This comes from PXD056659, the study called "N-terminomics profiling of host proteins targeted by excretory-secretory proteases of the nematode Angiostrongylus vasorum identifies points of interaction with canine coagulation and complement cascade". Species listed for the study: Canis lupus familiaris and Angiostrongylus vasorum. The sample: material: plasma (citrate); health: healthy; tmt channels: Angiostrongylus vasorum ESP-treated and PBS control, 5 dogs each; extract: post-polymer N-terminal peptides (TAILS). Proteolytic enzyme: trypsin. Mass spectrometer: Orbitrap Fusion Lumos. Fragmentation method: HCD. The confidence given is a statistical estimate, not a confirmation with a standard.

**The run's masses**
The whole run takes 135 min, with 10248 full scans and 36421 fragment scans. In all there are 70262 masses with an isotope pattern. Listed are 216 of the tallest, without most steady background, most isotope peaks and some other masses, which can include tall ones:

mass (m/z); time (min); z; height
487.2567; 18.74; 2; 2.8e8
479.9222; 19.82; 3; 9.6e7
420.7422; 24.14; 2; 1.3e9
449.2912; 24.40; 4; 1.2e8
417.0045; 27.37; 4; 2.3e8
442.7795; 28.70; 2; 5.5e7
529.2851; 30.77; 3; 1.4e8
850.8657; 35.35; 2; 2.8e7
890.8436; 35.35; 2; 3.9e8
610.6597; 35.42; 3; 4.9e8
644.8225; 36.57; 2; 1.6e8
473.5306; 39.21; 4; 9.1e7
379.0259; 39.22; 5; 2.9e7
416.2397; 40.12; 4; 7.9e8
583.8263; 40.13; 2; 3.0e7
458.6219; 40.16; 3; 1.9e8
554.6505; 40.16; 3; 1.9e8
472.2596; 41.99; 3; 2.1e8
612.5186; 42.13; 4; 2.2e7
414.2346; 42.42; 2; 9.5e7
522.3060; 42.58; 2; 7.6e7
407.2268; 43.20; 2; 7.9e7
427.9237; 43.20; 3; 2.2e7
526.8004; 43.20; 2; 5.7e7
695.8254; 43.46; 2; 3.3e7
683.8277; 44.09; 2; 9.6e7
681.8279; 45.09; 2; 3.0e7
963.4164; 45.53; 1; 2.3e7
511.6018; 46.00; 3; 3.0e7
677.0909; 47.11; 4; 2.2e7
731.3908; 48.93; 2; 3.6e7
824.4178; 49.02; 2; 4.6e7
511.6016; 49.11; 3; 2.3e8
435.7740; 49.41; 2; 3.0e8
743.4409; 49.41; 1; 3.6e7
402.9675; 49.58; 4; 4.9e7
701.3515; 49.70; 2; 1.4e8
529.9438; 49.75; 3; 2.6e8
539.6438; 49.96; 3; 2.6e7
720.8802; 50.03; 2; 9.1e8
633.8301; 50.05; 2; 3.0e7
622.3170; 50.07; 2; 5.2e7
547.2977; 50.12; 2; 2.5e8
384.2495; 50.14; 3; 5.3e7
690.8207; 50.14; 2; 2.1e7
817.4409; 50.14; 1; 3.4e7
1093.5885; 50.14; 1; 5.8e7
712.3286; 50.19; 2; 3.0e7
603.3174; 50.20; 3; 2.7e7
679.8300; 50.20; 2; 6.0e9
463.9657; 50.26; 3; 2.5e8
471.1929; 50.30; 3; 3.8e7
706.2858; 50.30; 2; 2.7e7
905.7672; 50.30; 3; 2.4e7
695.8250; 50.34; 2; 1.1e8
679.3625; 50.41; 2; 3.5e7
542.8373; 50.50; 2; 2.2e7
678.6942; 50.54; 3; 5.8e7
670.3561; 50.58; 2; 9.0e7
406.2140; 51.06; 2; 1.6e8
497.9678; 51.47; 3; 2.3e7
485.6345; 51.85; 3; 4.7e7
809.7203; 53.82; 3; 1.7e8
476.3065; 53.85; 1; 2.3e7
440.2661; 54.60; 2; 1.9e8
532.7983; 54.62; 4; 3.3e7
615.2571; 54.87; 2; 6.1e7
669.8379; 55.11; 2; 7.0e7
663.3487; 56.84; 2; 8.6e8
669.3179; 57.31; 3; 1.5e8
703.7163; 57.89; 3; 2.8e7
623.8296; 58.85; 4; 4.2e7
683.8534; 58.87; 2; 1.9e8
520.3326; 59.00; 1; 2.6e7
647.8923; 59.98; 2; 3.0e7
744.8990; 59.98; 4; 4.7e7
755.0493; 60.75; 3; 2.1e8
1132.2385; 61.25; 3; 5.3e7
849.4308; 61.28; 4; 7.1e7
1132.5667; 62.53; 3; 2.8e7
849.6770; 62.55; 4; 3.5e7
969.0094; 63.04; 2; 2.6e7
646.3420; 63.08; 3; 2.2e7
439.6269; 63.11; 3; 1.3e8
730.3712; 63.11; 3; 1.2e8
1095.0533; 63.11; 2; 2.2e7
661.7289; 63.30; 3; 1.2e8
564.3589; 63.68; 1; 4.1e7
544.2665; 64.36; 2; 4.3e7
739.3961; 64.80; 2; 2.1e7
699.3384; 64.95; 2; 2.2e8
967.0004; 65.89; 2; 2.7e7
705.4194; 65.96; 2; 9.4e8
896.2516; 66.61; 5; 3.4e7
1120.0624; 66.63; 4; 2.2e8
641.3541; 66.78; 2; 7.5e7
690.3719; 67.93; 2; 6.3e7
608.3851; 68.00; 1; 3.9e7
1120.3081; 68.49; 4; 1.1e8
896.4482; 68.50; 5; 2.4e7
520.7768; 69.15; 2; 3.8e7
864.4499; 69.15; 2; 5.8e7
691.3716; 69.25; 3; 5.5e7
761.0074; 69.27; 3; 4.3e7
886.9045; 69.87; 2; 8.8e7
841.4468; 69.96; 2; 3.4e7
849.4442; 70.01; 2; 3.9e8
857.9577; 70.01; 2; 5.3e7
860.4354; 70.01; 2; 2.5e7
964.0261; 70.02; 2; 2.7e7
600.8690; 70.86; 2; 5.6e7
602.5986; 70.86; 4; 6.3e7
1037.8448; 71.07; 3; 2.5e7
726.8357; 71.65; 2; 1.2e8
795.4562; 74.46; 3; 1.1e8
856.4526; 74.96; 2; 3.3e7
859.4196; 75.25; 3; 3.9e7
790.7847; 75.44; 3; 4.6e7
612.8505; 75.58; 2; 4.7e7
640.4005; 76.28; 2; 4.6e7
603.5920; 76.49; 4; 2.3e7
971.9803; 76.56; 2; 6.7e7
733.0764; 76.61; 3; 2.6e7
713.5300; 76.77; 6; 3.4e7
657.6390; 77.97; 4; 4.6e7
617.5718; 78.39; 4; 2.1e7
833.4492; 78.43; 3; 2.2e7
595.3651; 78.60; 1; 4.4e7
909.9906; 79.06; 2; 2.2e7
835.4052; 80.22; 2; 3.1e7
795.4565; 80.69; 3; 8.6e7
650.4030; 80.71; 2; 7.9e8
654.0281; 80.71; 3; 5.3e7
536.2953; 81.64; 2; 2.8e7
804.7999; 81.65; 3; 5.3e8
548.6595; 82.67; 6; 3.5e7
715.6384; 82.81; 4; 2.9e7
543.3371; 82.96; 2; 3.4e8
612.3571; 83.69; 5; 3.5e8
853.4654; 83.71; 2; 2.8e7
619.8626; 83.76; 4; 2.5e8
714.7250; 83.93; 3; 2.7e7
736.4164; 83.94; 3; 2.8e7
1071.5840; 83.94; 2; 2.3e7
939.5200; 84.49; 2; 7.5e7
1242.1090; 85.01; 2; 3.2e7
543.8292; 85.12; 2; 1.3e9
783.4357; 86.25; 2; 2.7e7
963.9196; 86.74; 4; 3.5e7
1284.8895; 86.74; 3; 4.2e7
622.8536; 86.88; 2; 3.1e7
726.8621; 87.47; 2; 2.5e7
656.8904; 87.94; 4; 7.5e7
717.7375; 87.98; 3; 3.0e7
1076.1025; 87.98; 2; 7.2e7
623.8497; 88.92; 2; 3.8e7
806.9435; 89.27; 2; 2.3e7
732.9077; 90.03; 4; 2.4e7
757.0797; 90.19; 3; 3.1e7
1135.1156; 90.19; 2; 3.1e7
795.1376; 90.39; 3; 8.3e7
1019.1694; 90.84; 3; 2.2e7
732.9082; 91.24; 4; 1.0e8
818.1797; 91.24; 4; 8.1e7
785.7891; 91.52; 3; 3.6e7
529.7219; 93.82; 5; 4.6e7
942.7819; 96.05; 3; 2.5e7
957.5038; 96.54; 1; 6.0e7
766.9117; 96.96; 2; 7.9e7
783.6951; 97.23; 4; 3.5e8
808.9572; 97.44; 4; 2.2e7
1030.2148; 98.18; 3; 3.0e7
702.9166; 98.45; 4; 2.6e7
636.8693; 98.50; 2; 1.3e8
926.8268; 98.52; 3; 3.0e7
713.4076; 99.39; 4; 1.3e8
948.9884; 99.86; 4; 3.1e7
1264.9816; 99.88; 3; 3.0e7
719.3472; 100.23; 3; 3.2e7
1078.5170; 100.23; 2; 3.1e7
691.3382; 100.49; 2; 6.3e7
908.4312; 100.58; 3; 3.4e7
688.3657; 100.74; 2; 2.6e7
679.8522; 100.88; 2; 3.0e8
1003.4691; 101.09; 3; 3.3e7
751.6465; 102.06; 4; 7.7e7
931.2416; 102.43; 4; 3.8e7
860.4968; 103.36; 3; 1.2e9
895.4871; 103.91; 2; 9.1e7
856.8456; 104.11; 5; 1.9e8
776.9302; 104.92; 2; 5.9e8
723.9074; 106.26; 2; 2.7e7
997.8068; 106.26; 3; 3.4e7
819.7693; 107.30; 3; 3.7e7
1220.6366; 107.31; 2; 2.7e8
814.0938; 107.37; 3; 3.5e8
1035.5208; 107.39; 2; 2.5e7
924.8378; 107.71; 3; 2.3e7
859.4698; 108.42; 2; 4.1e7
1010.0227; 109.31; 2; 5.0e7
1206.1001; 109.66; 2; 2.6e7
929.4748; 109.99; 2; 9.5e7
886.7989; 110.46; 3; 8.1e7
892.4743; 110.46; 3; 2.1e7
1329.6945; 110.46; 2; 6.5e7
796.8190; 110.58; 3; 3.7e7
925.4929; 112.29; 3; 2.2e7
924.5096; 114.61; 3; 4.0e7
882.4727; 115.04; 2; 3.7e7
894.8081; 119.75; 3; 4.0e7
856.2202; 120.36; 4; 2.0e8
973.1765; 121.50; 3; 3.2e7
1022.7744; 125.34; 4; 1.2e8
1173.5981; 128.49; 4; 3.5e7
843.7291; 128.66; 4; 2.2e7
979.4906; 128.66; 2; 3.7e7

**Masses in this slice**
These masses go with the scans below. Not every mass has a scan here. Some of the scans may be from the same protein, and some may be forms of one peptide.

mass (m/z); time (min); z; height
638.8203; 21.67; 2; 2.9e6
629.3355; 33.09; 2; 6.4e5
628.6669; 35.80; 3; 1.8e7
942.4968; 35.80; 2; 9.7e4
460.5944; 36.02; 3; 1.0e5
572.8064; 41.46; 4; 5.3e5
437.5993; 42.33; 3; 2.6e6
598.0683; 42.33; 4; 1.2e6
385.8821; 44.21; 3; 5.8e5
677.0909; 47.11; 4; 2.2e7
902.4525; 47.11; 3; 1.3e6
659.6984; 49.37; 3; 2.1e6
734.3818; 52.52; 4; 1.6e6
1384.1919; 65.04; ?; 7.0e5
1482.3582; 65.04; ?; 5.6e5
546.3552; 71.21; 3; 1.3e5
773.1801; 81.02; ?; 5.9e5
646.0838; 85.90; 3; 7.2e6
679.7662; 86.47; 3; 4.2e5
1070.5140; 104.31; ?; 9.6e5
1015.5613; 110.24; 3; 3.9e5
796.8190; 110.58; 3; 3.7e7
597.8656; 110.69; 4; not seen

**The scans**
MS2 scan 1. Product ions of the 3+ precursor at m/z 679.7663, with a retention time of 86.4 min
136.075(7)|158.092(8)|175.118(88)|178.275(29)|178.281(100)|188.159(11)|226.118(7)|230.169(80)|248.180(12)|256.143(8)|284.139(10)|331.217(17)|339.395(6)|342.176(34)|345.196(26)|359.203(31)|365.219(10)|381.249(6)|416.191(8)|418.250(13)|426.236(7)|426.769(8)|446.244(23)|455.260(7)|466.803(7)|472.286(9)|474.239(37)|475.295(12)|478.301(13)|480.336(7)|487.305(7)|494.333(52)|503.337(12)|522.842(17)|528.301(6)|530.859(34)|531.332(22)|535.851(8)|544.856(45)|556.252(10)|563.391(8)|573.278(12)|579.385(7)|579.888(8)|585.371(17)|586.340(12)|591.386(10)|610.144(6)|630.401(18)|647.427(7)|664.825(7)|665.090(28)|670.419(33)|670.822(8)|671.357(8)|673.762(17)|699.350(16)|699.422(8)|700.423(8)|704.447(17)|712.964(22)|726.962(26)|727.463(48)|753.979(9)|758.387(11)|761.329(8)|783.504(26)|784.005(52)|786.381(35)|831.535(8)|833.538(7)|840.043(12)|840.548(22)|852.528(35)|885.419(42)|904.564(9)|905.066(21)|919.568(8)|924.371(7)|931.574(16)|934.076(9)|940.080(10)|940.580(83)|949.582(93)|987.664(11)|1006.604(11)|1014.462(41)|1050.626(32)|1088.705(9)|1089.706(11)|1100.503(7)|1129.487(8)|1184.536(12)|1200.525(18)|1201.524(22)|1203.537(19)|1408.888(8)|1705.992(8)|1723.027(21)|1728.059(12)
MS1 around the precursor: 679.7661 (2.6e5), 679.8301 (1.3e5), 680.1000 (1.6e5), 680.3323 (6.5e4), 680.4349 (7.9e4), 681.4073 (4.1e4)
Fragment ions:
175.118,y1
359.203,y3
472.286,y4
585.371,y5
852.528,y8
426.769,y8 2+
949.582,y9
475.295,y9 2+
1050.626,y10
704.447,y11 2+
753.979,y12 2+
331.217,b1
418.250,b2
531.332,b3
630.401,b4
987.664,b5
494.333,b5 2+
1088.705,b6
544.856,b6 2+
670.419,b9 2+
726.962,b10 2+
783.504,b11 2+
840.043,b12 2+
158.092,y1-NH3
342.176,y3-NH3
455.260,y4-NH3
931.574,y9-H2O
535.851,b6-H2O 2+
831.535,b12-NH3 2+
503.337,a3
673.762,p-H2O 3+
365.219,internal PPGI
381.249,internal PGIL
478.301,internal PPGIL
591.386,internal PPGILL
230.169,intact tag
840.548,b12 2+ 13C
1089.706,b6 13C
Top candidate: [TMT6plex]-TSIVK[TMT6plex]TPPGILLPSR 0.99

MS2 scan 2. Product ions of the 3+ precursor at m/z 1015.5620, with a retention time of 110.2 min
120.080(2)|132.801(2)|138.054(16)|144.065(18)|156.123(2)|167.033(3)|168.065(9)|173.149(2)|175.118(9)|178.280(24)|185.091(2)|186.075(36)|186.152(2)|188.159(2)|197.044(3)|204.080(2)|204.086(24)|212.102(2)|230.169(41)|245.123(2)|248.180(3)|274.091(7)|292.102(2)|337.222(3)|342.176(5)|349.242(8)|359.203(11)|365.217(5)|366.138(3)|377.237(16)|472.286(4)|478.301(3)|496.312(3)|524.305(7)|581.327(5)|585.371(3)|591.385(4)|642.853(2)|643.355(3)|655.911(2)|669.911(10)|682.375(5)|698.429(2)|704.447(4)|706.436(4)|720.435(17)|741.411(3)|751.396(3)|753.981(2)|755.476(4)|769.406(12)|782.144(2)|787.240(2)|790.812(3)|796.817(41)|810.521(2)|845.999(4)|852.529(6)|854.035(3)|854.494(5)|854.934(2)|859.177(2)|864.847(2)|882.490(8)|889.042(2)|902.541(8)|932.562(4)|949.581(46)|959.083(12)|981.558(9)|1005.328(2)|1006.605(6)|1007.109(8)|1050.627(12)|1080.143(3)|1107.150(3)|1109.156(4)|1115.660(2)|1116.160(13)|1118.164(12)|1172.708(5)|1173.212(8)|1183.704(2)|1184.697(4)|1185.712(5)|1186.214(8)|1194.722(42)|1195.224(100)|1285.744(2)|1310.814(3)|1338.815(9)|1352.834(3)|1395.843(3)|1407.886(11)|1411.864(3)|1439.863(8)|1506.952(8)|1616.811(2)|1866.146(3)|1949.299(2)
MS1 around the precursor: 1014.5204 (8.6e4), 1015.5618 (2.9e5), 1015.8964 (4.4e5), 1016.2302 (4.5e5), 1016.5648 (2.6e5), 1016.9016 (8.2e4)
Fragment ions:
175.118,y1
359.203,y3
472.286,y4
585.371,y5
755.476,y7
852.529,y8
949.581,y9
1050.627,y10
1407.886,y11
704.447,y11 2+
1506.952,y12
753.981,y12 2+
810.521,y13 2+
854.035,y14 2+
1006.605,y17 2+
377.237,b1
524.305,b2
581.327,b3
682.375,b4
769.406,b5
882.490,b6
981.558,b7
1338.815,b8
669.911,b8 2+
1439.863,b9
720.435,b9 2+
845.999,b12 2+
902.541,b13 2+
959.083,b14 2+
245.123,y2-NH3
342.176,y3-NH3
932.562,y9-NH3
751.396,b5-H2O
1007.109,b15-NH3 2+
349.242,a1
496.312,a2
741.411,a5
854.494,a6
1310.814,a8
1411.864,a9
138.054,HexNAc fragment
144.065,HexNAc fragment
168.065,HexNAc-2H2O
186.075,HexNAc-H2O
204.086,HexNAc
274.091,NeuAc-H2O
292.102,NeuAc
366.138,HexHexNAc
796.817,Y0 3+
1194.722,Y0 2+
185.091,internal PS
365.217,internal PPGI
478.301,internal PPGIL
591.385,internal PPGILL
120.080,Imm-F
230.169,intact tag
1195.224,Y0 2+ 13C
Top candidate: [TMT6plex]-FFGTSIVK[TMT6plex]TPPGILLPSR with O-linked sugar of composition HexNAc1Hex1NeuAc1 (+656.228 Da); the site is not settled 0.90

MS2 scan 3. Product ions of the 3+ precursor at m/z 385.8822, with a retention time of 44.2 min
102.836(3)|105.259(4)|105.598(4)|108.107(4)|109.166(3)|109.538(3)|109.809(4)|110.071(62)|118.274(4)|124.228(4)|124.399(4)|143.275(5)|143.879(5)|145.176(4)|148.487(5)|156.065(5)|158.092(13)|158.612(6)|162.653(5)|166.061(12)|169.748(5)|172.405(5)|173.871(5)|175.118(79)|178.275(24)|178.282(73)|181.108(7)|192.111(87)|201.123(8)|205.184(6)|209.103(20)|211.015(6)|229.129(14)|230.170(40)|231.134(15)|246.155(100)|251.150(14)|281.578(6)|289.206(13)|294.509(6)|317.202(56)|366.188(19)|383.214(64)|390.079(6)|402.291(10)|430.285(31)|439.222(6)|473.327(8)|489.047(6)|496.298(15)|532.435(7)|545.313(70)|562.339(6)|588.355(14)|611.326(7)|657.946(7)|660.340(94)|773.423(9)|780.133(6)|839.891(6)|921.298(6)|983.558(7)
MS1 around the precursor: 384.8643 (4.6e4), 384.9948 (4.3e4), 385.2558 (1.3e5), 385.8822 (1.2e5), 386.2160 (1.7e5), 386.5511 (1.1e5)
Fragment ions:
175.118,y1
246.155,y2
383.214,y3
192.111,y3 2+
496.298,y4
611.326,y5
317.202,b1
430.285,b2
545.313,b3
660.340,b4
773.423,b5
158.092,y1-NH3
229.129,y2-NH3
366.188,y3-NH3
289.206,a1
402.291,a2
181.108,internal HA-CO
209.103,internal HA
251.150,internal LH
110.071,Imm-H
230.170,intact tag
Top candidate: [TMT6plex]-SLDDLHAR 0.99

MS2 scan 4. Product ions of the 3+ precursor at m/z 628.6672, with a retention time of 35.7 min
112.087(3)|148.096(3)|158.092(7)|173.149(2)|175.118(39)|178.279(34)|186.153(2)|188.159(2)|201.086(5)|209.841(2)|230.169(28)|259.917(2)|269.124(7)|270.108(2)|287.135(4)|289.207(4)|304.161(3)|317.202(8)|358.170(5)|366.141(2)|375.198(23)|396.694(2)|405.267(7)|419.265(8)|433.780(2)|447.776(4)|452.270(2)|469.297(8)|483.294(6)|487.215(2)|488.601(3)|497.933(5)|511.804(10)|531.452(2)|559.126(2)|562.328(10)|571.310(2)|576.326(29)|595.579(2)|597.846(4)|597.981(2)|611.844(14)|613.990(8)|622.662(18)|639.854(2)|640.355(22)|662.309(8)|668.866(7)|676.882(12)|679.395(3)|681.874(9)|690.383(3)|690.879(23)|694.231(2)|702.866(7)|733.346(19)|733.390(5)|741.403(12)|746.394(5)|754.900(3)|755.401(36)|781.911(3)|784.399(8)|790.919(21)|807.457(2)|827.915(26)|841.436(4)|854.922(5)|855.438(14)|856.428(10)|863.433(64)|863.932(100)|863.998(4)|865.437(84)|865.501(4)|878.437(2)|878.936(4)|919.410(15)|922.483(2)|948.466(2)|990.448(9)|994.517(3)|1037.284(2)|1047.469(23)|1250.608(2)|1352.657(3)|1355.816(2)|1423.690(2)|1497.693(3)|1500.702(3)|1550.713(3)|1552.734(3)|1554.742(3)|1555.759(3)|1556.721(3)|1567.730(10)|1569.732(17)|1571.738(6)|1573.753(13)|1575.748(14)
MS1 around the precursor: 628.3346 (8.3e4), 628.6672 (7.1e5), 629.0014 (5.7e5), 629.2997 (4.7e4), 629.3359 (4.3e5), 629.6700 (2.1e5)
Fragment ions:
175.118,y1
304.161,y2
375.198,y3
662.309,y6
733.346,y7
919.410,y9
990.448,y10
1047.469,y11
702.866,y12 2+
784.399,y13 2+
317.202,b1
419.265,b3 2+
447.776,b4 2+
483.294,b5 2+
511.804,b6 2+
576.326,b7 2+
611.844,b8 2+
640.355,b9 2+
690.879,b10 2+
755.401,b11 2+
790.919,b12 2+
855.438,b13 2+
158.092,y1-NH3
287.135,y2-NH3
358.170,y3-NH3
487.215,y4-NH3
681.874,b10-H2O 2+
746.394,b11-H2O 2+
781.911,b12-H2O 2+
289.207,a1
452.270,a2
622.662,p-H2O 3+
201.086,internal EA
112.087,Imm-R-NH3
230.169,intact tag
Top candidate: [TMT6plex]-SYK[TMT6plex]GAGEAGTEAER 0.99

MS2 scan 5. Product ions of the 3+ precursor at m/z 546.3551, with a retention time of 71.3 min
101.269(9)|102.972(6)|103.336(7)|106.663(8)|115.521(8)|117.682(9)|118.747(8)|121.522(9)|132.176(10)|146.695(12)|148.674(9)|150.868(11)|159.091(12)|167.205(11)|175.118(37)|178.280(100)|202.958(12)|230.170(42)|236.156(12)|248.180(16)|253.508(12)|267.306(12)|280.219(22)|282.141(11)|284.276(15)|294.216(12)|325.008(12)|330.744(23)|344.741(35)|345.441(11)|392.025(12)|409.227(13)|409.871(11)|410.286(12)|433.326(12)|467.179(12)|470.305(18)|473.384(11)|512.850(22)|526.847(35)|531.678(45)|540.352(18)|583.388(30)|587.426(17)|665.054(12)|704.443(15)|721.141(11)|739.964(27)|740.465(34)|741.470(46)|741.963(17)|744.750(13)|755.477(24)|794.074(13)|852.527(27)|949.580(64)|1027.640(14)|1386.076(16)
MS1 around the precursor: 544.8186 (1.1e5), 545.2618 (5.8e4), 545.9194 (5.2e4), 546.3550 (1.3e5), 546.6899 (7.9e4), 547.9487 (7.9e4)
Compared with scan 1, this peptide measures about 400.23 Da lighter. The peaks in common include that scan's y1, y8 and y9. Moved by the same mass, divided by the ion's charge: scan 1's b5 to 587.426 (b1 here), b5 2+ to 294.216 (b1 2+ here), b6 2+ to 344.741 (b2 2+ here), b9 2+ to 470.305 (b5 2+ here), b10 2+ to 526.847 (b6 2+ here).
Fragment ions:
175.118,y1
755.477,y7
852.527,y8
949.580,y9
587.426,b1
294.216,b1 2+
344.741,b2 2+
470.305,b5 2+
526.847,b6 2+
583.388,b7 2+
540.352,p-H2O 3+
230.170,intact tag
Top candidate: [TMT6plex]-K[TMT6plex]TPPGILLPSR 0.99

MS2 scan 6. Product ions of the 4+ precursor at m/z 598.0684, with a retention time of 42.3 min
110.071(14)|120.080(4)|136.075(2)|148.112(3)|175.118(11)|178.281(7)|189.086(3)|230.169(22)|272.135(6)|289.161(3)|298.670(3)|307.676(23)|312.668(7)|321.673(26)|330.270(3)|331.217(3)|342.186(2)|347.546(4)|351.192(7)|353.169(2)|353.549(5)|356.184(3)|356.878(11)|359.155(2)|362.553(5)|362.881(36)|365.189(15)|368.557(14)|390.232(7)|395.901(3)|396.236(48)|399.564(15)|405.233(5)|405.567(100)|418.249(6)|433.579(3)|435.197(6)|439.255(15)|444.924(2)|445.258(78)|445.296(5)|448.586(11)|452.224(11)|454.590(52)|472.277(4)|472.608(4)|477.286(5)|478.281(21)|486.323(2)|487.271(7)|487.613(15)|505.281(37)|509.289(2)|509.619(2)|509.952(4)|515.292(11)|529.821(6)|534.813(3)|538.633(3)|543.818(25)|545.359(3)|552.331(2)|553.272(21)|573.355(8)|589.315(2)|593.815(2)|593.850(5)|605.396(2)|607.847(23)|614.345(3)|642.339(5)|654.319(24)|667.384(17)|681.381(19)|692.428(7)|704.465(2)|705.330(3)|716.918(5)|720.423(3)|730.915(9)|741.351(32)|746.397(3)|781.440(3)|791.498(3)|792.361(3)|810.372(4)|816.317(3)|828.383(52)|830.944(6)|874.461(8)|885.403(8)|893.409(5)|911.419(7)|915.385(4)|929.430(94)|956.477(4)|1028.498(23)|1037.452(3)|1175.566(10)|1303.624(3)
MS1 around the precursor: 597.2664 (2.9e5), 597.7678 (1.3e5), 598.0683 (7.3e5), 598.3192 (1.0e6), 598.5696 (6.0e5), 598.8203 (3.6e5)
Fragment ions:
175.118,y1
289.161,y2
452.224,y3
553.272,y4
654.319,y5
741.351,y6
828.383,y7
929.430,y8
1028.498,y9
1175.566,y10
1303.624,y11
830.944,y12 2+
874.461,y13 2+
331.217,b1
418.249,b2
505.281,b3
642.339,b4
321.673,b4 2+
365.189,b5 2+
543.818,b6 2+
362.881,b6 3+
607.847,b7 2+
405.567,b7 3+
681.381,b8 2+
454.590,b8 3+
730.915,b9 2+
487.613,b9 3+
781.440,b10 2+
272.135,y2-NH3
435.197,y3-NH3
810.372,y7-H2O
911.419,y8-H2O
487.271,b3-H2O
312.668,b4-H2O 2+
356.184,b5-H2O 2+
534.813,b6-H2O 2+
477.286,a3
614.345,a4
593.815,p-NH3 4+
189.086,internal TS
445.296,internal SK[TMT6plex]
486.323,internal K[TMT6plex]Q
573.355,internal SK[TMT6plex]Q
720.423,internal SK[TMT6plex]QF
110.071,Imm-H
120.080,Imm-F
136.075,Imm-Y
230.169,intact tag
Top candidate: [TMT6plex]-TSSHSK[TMT6plex]QFVTSSTTYNR 0.99

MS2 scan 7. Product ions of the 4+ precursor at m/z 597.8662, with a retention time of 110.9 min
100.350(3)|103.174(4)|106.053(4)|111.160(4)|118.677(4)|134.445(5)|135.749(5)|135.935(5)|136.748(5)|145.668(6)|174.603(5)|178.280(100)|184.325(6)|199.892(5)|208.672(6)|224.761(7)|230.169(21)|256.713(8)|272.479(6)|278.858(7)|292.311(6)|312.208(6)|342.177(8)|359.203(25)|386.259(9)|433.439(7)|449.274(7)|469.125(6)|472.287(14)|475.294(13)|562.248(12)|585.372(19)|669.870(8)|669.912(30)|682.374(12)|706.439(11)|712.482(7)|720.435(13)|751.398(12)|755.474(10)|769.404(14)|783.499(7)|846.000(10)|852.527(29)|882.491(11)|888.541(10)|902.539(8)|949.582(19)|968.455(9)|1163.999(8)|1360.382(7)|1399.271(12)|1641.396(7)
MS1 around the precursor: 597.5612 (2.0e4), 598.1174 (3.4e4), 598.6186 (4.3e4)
Compared with scan 1, the neutral mass is about 351.16 Da heavier. Shared peaks include that scan's y3, y4, y5, y8, y9 and y9 2+. Moved by the same mass, divided by the ion's charge: that scan's b1 to 682.374 (b4 here), b2 to 769.404 (b5 here), b3 to 882.491 (b6 here), b5 2+ to 669.912 (b8 2+ here), b6 2+ to 720.435 (b9 2+ here).
Fragment ions:
359.203,y3
472.287,y4
585.372,y5
755.474,y7
852.527,y8
949.582,y9
475.294,y9 2+
682.374,b4
769.404,b5
882.491,b6
669.912,b8 2+
720.435,b9 2+
846.000,b12 2+
902.539,b13 2+
342.177,y3-NH3
751.398,b5-H2O
230.169,intact tag
Top candidate: [TMT6plex]-FFGTSIVK[TMT6plex]TPPGILLPSR 0.99

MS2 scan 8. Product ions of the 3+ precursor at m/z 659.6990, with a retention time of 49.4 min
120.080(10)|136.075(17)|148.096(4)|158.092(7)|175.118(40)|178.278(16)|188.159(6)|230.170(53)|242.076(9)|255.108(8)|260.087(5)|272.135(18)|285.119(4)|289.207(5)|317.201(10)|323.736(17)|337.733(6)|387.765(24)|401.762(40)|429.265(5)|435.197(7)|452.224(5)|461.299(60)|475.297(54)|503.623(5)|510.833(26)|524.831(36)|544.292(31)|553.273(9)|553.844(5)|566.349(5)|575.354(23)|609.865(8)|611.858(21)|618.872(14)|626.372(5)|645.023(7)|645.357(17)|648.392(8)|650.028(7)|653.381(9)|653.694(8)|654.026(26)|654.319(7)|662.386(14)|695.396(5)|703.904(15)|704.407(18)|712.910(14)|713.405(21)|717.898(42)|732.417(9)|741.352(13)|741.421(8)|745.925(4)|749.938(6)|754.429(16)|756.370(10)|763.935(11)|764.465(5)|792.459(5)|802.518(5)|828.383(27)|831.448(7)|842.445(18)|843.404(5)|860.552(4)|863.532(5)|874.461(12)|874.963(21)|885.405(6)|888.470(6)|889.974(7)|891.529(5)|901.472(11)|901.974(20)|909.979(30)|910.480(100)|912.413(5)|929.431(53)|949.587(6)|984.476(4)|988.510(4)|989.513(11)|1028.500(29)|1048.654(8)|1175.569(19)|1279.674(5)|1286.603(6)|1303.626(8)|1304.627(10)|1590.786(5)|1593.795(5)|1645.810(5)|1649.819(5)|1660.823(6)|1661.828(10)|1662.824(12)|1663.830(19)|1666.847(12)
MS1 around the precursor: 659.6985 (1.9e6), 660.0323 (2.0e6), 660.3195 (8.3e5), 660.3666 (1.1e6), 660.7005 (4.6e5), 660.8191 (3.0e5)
Relative to scan 6, the neutral mass is about 412.17 Da lighter. Recurring here: scan 6's y4, y5, y6, y7, y8, y9, y10 and y11. Shifted by that mass, divided by the ion's charge: that scan's b6 2+ to 337.733 (b2 2+ here), b7 2+ to 401.762 (b3 2+ here), b8 2+ to 475.297 (b4 2+ here), b9 2+ to 524.831 (b5 2+ here), b10 2+ to 575.354 (b6 2+ here).
Fragment ions:
175.118,y1
452.224,y3
553.273,y4
654.319,y5
741.352,y6
828.383,y7
929.431,y8
1028.500,y9
1175.569,y10
1303.626,y11
317.201,b1
337.733,b2 2+
802.518,b3
401.762,b3 2+
949.587,b4
475.297,b4 2+
1048.654,b5
524.831,b5 2+
575.354,b6 2+
618.872,b7 2+
662.386,b8 2+
712.910,b9 2+
158.092,y1-NH3
272.135,y2-NH3
435.197,y3-NH3
1286.603,y11-NH3
566.349,b6-H2O 2+
609.865,b7-H2O 2+
653.381,b8-H2O 2+
703.904,b9-H2O 2+
754.429,b10-H2O 2+
289.207,a1
653.694,p-H2O 3+
654.026,p-NH3 3+
120.080,Imm-F
136.075,Imm-Y
230.170,intact tag
704.407,b9-H2O 2+ 13C
1304.627,y11 13C
Top candidate: [TMT6plex]-SK[TMT6plex]QFVTSSTTYNR 0.99

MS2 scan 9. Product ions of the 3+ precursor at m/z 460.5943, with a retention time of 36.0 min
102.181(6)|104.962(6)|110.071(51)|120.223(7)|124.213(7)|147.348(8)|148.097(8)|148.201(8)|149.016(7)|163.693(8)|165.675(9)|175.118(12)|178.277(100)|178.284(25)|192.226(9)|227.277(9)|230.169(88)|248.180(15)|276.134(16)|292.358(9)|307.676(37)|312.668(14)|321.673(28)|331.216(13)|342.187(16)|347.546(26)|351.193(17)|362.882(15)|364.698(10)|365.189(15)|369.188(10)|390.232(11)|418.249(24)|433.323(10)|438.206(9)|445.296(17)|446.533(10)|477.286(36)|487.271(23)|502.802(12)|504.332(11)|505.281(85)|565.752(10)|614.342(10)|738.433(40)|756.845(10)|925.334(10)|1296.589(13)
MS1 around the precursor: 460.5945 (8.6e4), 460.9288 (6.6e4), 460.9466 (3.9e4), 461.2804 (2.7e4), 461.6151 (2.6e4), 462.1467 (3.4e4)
Against scan 6, this peptide measures about 1009.48 Da lighter. The peaks in common include that scan's b1, b2, b3, b4 2+ and b5 2+.
Fragment ions:
738.433,y4
331.216,b1
418.249,b2
505.281,b3
321.673,b4 2+
365.189,b5 2+
276.134,y2-H2O
487.271,b3-H2O
312.668,b4-H2O 2+
477.286,a3
110.071,Imm-H
230.169,intact tag
Top candidate: [TMT6plex]-TSSHSK[TMT6plex]QF 0.98

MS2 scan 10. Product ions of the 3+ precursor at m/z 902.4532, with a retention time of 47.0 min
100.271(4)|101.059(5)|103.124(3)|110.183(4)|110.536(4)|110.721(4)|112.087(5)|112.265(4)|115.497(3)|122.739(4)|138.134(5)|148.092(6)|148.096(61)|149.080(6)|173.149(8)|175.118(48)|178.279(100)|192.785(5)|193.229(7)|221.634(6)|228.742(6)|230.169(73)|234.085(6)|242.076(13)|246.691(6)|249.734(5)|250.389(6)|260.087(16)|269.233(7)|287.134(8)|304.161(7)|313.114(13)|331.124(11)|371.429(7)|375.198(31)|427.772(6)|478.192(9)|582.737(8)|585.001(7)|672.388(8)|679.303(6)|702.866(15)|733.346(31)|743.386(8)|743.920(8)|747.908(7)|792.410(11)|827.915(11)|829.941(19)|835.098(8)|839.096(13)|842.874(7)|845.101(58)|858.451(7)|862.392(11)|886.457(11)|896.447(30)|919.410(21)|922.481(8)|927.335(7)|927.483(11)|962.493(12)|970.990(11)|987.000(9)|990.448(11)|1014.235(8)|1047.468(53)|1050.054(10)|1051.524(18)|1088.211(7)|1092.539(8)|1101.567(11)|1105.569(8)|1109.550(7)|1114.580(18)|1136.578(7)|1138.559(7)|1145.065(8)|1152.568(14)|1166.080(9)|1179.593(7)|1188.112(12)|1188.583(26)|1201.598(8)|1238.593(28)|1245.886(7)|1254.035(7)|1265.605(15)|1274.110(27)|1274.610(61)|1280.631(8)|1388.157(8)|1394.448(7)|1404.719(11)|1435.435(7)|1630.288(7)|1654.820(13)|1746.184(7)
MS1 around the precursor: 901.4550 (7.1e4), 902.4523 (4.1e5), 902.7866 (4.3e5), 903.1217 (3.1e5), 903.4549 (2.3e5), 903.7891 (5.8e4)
Compared with scan 4, the neutral mass is about 821.36 Da heavier. The peaks in common include that scan's y1, y2, y3, y7, y9, y10, y11 and y12 2+. Shifted by that mass, divided by the ion's charge: scan 4's b1 to 1138.559 (b9 here), b3 2+ to 829.941 (b11 2+ here), b4 2+ to 858.451 (b12 2+ here), b6 2+ to 922.481 (b14 2+ here), b7 2+ to 987.000 (b15 2+ here).
Fragment ions:
175.118,y1
304.161,y2
375.198,y3
733.346,y7
862.392,y8
919.410,y9
990.448,y10
1047.468,y11
1404.719,y12
702.866,y12 2+
1654.820,y14
827.915,y14 2+
1050.054,y16 2+
1114.580,y17 2+
1188.112,y18 2+
845.101,y20 3+
260.087,b3
331.124,b4
478.192,b5
1051.524,b8
1138.559,b9
829.941,b11 2+
858.451,b12 2+
922.481,b14 2+
987.000,b15 2+
1166.080,b19 2+
1201.598,b20 2+
287.134,y2-NH3
1105.569,y17-H2O 2+
1179.593,y18-NH3 2+
242.076,b3-H2O
313.114,b4-H2O
896.447,p-H2O 3+
112.087,Imm-R-NH3
230.169,intact tag
Top candidate: GDSAFESK[TMT6plex]SYK[TMT6plex]GAGEAGTEAER 0.99

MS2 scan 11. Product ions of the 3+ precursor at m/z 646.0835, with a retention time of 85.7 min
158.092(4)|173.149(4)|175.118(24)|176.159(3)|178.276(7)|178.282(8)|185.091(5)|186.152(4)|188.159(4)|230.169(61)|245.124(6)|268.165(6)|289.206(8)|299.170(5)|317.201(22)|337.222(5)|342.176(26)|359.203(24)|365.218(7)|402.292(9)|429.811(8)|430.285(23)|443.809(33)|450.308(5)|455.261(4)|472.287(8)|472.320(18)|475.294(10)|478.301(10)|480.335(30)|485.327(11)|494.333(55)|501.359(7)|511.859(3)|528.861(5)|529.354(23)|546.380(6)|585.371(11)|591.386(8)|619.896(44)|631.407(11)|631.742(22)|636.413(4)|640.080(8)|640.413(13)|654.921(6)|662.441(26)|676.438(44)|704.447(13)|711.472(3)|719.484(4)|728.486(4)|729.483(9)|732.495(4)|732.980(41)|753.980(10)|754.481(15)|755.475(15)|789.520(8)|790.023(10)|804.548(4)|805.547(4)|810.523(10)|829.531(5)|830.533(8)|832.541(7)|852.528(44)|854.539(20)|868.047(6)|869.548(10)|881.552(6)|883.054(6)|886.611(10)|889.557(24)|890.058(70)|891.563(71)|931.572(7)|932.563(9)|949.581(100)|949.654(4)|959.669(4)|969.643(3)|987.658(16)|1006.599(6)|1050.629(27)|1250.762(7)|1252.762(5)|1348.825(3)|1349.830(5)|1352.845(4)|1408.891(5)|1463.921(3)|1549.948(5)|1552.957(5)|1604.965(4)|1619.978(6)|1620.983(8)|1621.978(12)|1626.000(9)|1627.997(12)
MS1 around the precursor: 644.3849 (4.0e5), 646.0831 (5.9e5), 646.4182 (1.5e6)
Compared with scan 1, this peptide measures about 101.05 Da lighter. Recurring here: scan 1's y4, y5, y8, y9, y9 2+, y10, y11 2+ and y12 2+. Moved by the same mass, divided by the ion's charge: scan 1's b2 to 317.201 (b1 here), b3 to 430.285 (b2 here), b4 to 529.354 (b3 here), b5 to 886.611 (b4 here), b5 2+ to 443.809 (b4 2+ here).
Fragment ions:
175.118,y1
359.203,y3
472.287,y4
585.371,y5
755.475,y7
852.528,y8
949.581,y9
475.294,y9 2+
1050.629,y10
704.447,y11 2+
753.980,y12 2+
810.523,y13 2+
317.201,b1
430.285,b2
529.354,b3
886.611,b4
443.809,b4 2+
987.658,b5
494.333,b5 2+
591.386,b7 2+
619.896,b8 2+
676.438,b9 2+
732.980,b10 2+
789.520,b11 2+
158.092,y1-NH3
245.124,y2-NH3
342.176,y3-NH3
455.261,y4-NH3
931.572,y9-H2O
932.563,y9-NH3
969.643,b5-H2O
485.327,b5-H2O 2+
829.531,b12-NH3 2+
289.206,a1
402.292,a2
501.359,a3
959.669,a5
640.080,p-H2O 3+
640.413,p-NH3 3+
185.091,internal PS
268.165,internal PGI
365.218,internal PPGI
478.301,internal PPGIL
230.169,intact tag
754.481,y12 2+ 13C
790.023,b11 2+ 13C
Top candidate: [TMT6plex]-SIVK[TMT6plex]TPPGILLPSR 0.99

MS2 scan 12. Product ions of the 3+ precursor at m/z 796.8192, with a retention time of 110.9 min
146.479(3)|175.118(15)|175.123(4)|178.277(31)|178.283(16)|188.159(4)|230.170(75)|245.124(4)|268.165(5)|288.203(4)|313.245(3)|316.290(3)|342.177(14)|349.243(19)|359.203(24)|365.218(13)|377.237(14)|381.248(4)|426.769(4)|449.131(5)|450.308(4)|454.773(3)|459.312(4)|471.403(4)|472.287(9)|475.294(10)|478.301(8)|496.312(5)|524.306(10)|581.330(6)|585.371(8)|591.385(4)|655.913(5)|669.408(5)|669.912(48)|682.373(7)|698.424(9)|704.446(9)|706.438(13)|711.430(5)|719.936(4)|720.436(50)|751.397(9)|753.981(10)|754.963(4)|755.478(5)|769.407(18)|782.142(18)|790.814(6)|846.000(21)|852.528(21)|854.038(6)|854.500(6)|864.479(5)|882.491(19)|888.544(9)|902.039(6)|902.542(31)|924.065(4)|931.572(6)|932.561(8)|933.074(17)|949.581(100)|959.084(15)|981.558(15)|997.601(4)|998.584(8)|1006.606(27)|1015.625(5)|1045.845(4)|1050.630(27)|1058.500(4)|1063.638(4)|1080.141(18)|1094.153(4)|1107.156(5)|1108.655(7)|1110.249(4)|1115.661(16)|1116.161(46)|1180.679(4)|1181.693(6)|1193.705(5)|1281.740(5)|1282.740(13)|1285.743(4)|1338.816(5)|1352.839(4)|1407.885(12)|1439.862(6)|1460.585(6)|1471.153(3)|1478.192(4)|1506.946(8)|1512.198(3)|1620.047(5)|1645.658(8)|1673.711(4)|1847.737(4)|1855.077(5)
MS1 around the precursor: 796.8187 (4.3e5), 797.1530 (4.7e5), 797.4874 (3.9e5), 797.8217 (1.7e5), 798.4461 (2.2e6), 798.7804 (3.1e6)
The same neutral mass as scan 7, at another charge and at about the same time. The peaks in common include that scan's b13 2+, y3, y4, y5, y7, y8, y9 and y9 2+.
Fragment ions:
175.118,y1
359.203,y3
472.287,y4
585.371,y5
755.478,y7
852.528,y8
426.769,y8 2+
949.581,y9
475.294,y9 2+
1050.630,y10
1407.885,y11
704.446,y11 2+
1506.946,y12
753.981,y12 2+
1620.047,y13
854.038,y14 2+
933.074,y16 2+
1006.606,y17 2+
377.237,b1
524.306,b2
581.330,b3
682.373,b4
769.407,b5
882.491,b6
981.558,b7
1338.816,b8
669.912,b8 2+
1439.862,b9
720.436,b9 2+
846.000,b12 2+
902.542,b13 2+
959.084,b14 2+
1015.625,b15 2+
245.124,y2-NH3
342.177,y3-NH3
931.572,y9-H2O
932.561,y9-NH3
924.065,y16-H2O 2+
997.601,y17-H2O 2+
751.397,b5-H2O
864.479,b6-H2O
711.430,b9-H2O 2+
349.243,a1
496.312,a2
854.500,a6
790.814,p-H2O 3+
268.165,internal PGI
365.218,internal PPGI
381.248,internal PGIL
459.312,internal K[TMT6plex]T
478.301,internal PPGIL
591.385,internal PPGILL
230.170,intact tag
Top candidate: [TMT6plex]-FFGTSIVK[TMT6plex]TPPGILLPSR 0.99

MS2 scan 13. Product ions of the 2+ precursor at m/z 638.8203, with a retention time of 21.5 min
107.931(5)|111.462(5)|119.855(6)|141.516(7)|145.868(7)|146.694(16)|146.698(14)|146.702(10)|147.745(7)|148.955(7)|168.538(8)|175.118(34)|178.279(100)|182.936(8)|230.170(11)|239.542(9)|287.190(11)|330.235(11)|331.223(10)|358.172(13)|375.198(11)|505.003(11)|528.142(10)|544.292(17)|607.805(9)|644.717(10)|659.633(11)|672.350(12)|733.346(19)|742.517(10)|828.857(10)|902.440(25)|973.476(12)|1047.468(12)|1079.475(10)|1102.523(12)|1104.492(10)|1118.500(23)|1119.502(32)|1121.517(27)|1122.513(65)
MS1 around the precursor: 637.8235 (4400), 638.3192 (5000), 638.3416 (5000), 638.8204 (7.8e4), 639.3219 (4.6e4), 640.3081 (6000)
Against scan 4, the neutral mass is about 607.35 Da lighter. Recurring here: that scan's y1, y3 and y7.
Fragment ions:
175.118,y1
375.198,y3
733.346,y7
287.190,b1
544.292,b4
672.350,b6
902.440,b8
973.476,b9
1102.523,b10
358.172,y3-NH3
330.235,a2
230.170,intact tag
Top candidate: [TMT6plex]-GAGEAGTEAER 0.99

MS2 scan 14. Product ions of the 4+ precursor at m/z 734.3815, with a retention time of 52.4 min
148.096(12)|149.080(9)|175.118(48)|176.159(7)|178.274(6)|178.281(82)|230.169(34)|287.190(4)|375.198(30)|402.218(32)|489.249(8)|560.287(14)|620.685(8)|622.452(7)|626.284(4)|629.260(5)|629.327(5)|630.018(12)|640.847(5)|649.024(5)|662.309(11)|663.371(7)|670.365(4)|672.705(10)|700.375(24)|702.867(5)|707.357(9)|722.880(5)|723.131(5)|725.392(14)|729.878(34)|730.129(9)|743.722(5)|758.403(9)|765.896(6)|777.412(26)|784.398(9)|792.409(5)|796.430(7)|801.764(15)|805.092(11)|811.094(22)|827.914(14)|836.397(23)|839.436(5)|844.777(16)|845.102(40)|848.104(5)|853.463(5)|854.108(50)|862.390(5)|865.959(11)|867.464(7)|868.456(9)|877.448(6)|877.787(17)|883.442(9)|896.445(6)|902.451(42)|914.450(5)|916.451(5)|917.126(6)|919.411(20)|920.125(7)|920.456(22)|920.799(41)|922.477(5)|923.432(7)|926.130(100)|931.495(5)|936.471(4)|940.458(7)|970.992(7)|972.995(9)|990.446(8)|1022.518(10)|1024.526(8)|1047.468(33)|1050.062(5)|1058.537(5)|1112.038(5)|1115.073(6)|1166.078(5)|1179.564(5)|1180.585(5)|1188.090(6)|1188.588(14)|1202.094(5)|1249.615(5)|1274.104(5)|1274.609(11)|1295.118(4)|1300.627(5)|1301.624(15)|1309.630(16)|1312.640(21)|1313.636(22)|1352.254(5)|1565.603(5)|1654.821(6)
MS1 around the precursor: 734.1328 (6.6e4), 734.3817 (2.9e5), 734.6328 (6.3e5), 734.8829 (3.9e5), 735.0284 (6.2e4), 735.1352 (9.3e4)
Against scan 10, the neutral mass is about 229.16 Da heavier. The peaks in common include scan 10's y9, y10, y11, y12 2+, y14, y14 2+, y16 2+ and y20 3+. Moved by the same mass: scan 10's b3 to 489.249, b4 to 560.287, b5 to 707.357.
Fragment ions:
175.118,y1
375.198,y3
662.309,y6
862.390,y8
919.411,y9
990.446,y10
1047.468,y11
702.867,y12 2+
784.398,y13 2+
1654.821,y14
827.914,y14 2+
1050.062,y16 2+
700.375,y16 3+
792.409,y18 3+
845.102,y20 3+
883.442,y21 3+
287.190,b1
402.218,b2
489.249,b3
560.287,b4
707.357,b5
836.397,b6
923.432,b7
640.847,b8 2+
765.896,b10 2+
630.018,b11 3+
649.024,b12 3+
672.705,b13 3+
758.403,b16 3+
777.412,b17 3+
811.094,b18 3+
854.108,b19 3+
877.787,b20 3+
920.799,b21 3+
729.878,p-H2O 4+
730.129,p-NH3 4+
230.169,intact tag
Top candidate: [TMT6plex]-GDSAFESK[TMT6plex]SYK[TMT6plex]GAGEAGTEAER 0.99

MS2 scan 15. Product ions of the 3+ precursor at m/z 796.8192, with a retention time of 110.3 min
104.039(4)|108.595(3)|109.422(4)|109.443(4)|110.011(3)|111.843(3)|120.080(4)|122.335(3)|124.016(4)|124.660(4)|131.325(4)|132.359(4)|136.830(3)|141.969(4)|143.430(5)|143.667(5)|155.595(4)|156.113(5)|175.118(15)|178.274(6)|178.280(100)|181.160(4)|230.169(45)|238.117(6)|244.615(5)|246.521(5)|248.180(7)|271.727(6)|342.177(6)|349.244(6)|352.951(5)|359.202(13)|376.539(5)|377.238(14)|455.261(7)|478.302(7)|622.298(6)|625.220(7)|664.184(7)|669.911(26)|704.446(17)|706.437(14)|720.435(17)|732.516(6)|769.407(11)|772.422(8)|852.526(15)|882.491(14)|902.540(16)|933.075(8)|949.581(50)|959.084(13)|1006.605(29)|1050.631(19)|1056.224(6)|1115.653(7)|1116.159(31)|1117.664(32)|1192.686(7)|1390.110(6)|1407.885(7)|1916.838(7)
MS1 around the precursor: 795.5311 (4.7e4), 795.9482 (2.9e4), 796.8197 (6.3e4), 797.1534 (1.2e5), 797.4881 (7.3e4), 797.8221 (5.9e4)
The same precursor as scan 12. The peaks in common include that scan's y3, y8, y9, y10, y11, y11 2+, y16 2+ and y17 2+.
Fragment ions:
175.118,y1
359.202,y3
852.526,y8
949.581,y9
1050.631,y10
1407.885,y11
704.446,y11 2+
933.075,y16 2+
1006.605,y17 2+
377.238,b1
769.407,b5
882.491,b6
669.911,b8 2+
720.435,b9 2+
902.540,b13 2+
959.084,b14 2+
342.177,y3-NH3
455.261,y4-NH3
349.244,a1
478.302,internal PPGIL
120.080,Imm-F
230.169,intact tag
Top candidate: [TMT6plex]-FFGTSIVK[TMT6plex]TPPGILLPSR 0.99

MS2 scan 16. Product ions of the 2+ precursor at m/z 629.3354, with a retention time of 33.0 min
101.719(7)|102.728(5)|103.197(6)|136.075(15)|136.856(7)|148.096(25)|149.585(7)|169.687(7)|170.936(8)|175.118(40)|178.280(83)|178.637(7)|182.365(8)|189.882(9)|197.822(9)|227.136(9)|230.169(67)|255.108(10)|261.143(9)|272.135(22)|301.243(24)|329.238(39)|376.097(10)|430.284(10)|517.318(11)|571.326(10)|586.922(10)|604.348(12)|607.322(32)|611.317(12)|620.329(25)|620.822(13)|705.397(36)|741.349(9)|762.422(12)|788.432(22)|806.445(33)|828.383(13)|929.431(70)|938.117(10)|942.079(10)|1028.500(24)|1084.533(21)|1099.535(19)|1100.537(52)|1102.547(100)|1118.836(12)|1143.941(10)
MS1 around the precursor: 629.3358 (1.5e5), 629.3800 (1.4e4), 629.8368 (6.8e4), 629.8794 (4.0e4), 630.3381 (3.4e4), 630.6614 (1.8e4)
Compared with scan 8, the neutral mass is about 719.42 Da lighter. The peaks in common include scan 8's y1, y6, y7 and y8. Shifted by that mass: scan 8's b5 to 329.238 (b1 here).
Fragment ions:
175.118,y1
741.349,y6
828.383,y7
929.431,y8
329.238,b1
430.284,b2
517.318,b3
604.348,b4
705.397,b5
806.445,b6
272.135,y2-NH3
788.432,b6-H2O
301.243,a1
620.329,p-H2O 2+
620.822,p-NH3 2+
136.075,Imm-Y
230.169,intact tag
Top candidate: [TMT6plex]-VTSSTTYNR 0.99

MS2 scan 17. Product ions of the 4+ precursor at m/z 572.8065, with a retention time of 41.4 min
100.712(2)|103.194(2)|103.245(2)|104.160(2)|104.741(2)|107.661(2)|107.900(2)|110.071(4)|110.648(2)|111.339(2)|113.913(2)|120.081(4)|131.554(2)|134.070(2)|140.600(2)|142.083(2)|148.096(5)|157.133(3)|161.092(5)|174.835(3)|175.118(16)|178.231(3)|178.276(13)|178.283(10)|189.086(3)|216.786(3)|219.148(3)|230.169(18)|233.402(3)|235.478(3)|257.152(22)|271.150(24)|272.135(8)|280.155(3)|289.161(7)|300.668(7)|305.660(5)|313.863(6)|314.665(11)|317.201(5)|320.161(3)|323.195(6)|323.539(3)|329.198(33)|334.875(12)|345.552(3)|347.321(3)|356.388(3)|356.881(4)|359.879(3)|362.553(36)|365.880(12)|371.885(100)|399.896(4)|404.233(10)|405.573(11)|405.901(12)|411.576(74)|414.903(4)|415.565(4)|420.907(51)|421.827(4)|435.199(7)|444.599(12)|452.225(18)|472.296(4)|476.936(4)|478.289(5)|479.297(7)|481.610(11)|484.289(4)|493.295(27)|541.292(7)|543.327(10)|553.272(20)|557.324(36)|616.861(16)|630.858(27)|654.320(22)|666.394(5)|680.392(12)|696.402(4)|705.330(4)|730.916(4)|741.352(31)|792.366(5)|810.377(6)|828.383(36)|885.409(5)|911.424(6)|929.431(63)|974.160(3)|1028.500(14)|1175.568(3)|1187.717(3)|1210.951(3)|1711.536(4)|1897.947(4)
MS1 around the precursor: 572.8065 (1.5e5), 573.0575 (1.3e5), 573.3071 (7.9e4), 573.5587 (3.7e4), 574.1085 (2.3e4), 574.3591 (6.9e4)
Relative to scan 6, this peptide measures about 101.05 Da lighter. Shared peaks include that scan's y3, y4, y5, y6, y7, y8, y9 and y10. Shifted by that mass, divided by the ion's charge: scan 6's b2 to 317.201 (b1 here), b3 to 404.233 (b2 here), b4 to 541.292 (b3 here), b4 2+ to 271.150 (b3 2+ here), b5 2+ to 314.665 (b4 2+ here).
Fragment ions:
175.118,y1
289.161,y2
452.225,y3
553.272,y4
654.320,y5
741.352,y6
828.383,y7
929.431,y8
1028.500,y9
1175.568,y10
317.201,b1
404.233,b2
541.292,b3
271.150,b3 2+
314.665,b4 2+
493.295,b5 2+
329.198,b5 3+
557.324,b6 2+
371.885,b6 3+
630.858,b7 2+
420.907,b7 3+
680.392,b8 2+
730.916,b9 2+
272.135,y2-NH3
435.199,y3-NH3
810.377,y7-H2O
911.424,y8-H2O
305.660,b4-H2O 2+
484.289,b5-H2O 2+
161.092,internal TS-CO
189.086,internal TS
110.071,Imm-H
120.081,Imm-F
230.169,intact tag
Top candidate: [TMT6plex]-SSHSK[TMT6plex]QFVTSSTTYNR 0.99

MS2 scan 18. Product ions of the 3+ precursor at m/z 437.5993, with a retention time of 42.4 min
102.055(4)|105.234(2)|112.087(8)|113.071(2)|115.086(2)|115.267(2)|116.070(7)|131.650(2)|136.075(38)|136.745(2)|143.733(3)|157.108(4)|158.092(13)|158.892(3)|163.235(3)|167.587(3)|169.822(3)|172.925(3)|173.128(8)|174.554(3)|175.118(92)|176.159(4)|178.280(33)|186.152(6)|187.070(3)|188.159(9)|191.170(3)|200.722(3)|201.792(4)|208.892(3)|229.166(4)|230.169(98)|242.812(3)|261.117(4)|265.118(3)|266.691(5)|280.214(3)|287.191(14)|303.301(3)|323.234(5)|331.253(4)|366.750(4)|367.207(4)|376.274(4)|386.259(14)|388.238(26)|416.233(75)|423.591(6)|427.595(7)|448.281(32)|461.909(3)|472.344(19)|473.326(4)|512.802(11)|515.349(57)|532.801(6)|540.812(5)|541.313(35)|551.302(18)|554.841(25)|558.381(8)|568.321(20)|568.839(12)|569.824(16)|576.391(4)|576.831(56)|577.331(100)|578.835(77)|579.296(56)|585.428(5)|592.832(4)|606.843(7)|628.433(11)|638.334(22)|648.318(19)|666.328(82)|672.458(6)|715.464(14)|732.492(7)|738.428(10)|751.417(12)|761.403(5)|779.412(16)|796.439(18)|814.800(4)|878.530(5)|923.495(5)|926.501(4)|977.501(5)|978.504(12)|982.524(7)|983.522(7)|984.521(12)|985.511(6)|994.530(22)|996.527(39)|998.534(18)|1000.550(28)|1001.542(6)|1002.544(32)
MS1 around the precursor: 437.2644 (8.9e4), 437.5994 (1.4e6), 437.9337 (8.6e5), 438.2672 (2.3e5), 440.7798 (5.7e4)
Fragment ions:
175.118,y1
266.691,y2 2+
323.234,y3 2+
732.492,y4
366.750,y4 2+
448.281,y5 2+
512.802,y6 2+
287.191,b1
416.233,b2
579.296,b3
666.328,b4
779.412,b5
568.839,b6 2+
157.108,y1-H2O
158.092,y1-NH3
515.349,y2-NH3
628.433,y3-NH3
715.464,y4-NH3
878.530,y5-NH3
648.318,b4-H2O
761.403,b5-H2O
388.238,a2
551.302,a3
638.334,a4
751.417,a5
558.381,internal SIK[TMT6plex]
102.055,Imm-E
112.087,Imm-R-NH3
136.075,Imm-Y
230.169,intact tag
Top candidate: [TMT6plex]-GEYSIK[TMT6plex]R 0.98

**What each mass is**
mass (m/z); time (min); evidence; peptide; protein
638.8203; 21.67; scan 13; [TMT6plex]-GAGEAGTEAER; FGA
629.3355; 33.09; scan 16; [TMT6plex]-VTSSTTYNR; FGA
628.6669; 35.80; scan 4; [TMT6plex]-SYK[TMT6plex]GAGEAGTEAER; FGA
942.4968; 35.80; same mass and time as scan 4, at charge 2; [TMT6plex]-SYK[TMT6plex]GAGEAGTEAER; FGA
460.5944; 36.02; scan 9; [TMT6plex]-TSSHSK[TMT6plex]QF; FGA
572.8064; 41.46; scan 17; [TMT6plex]-SSHSK[TMT6plex]QFVTSSTTYNR; FGA
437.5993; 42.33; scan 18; [TMT6plex]-GEYSIK[TMT6plex]R; FGA
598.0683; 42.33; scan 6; [TMT6plex]-TSSHSK[TMT6plex]QFVTSSTTYNR; FGA
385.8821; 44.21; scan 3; [TMT6plex]-SLDDLHAR; FGA
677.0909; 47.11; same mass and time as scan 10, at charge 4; GDSAFESK[TMT6plex]SYK[TMT6plex]GAGEAGTEAER; FGA
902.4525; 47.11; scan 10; GDSAFESK[TMT6plex]SYK[TMT6plex]GAGEAGTEAER; FGA
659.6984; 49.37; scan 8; [TMT6plex]-SK[TMT6plex]QFVTSSTTYNR; FGA
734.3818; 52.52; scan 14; [TMT6plex]-GDSAFESK[TMT6plex]SYK[TMT6plex]GAGEAGTEAER; FGA
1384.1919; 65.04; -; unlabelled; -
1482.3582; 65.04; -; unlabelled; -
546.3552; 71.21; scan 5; [TMT6plex]-K[TMT6plex]TPPGILLPSR; FGA
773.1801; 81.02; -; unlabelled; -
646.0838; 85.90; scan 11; [TMT6plex]-SIVK[TMT6plex]TPPGILLPSR; FGA
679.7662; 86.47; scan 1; [TMT6plex]-TSIVK[TMT6plex]TPPGILLPSR; FGA
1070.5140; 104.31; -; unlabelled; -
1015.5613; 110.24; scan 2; [TMT6plex]-FFGTSIVK[TMT6plex]TPPGILLPSR and O-linked sugar of composition HexNAc1Hex1NeuAc1 (+656.228 Da), position not fixed by the fragments; FGA
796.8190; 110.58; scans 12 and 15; [TMT6plex]-FFGTSIVK[TMT6plex]TPPGILLPSR; FGA
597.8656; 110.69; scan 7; [TMT6plex]-FFGTSIVK[TMT6plex]TPPGILLPSR; FGA

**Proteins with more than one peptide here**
- Scans 1, 2, 3, 4, 5, 6, 7, 8, 9, 10, 11, 12, 13, 14, 15, 16, 17 and 18: 14 peptides of Fibrinogen alpha chain (FGA, A0A8I3NBI4, Canis lupus). These scans cover residues 551-558, 565-582, 613-651 and 656-662 of its 907 residues.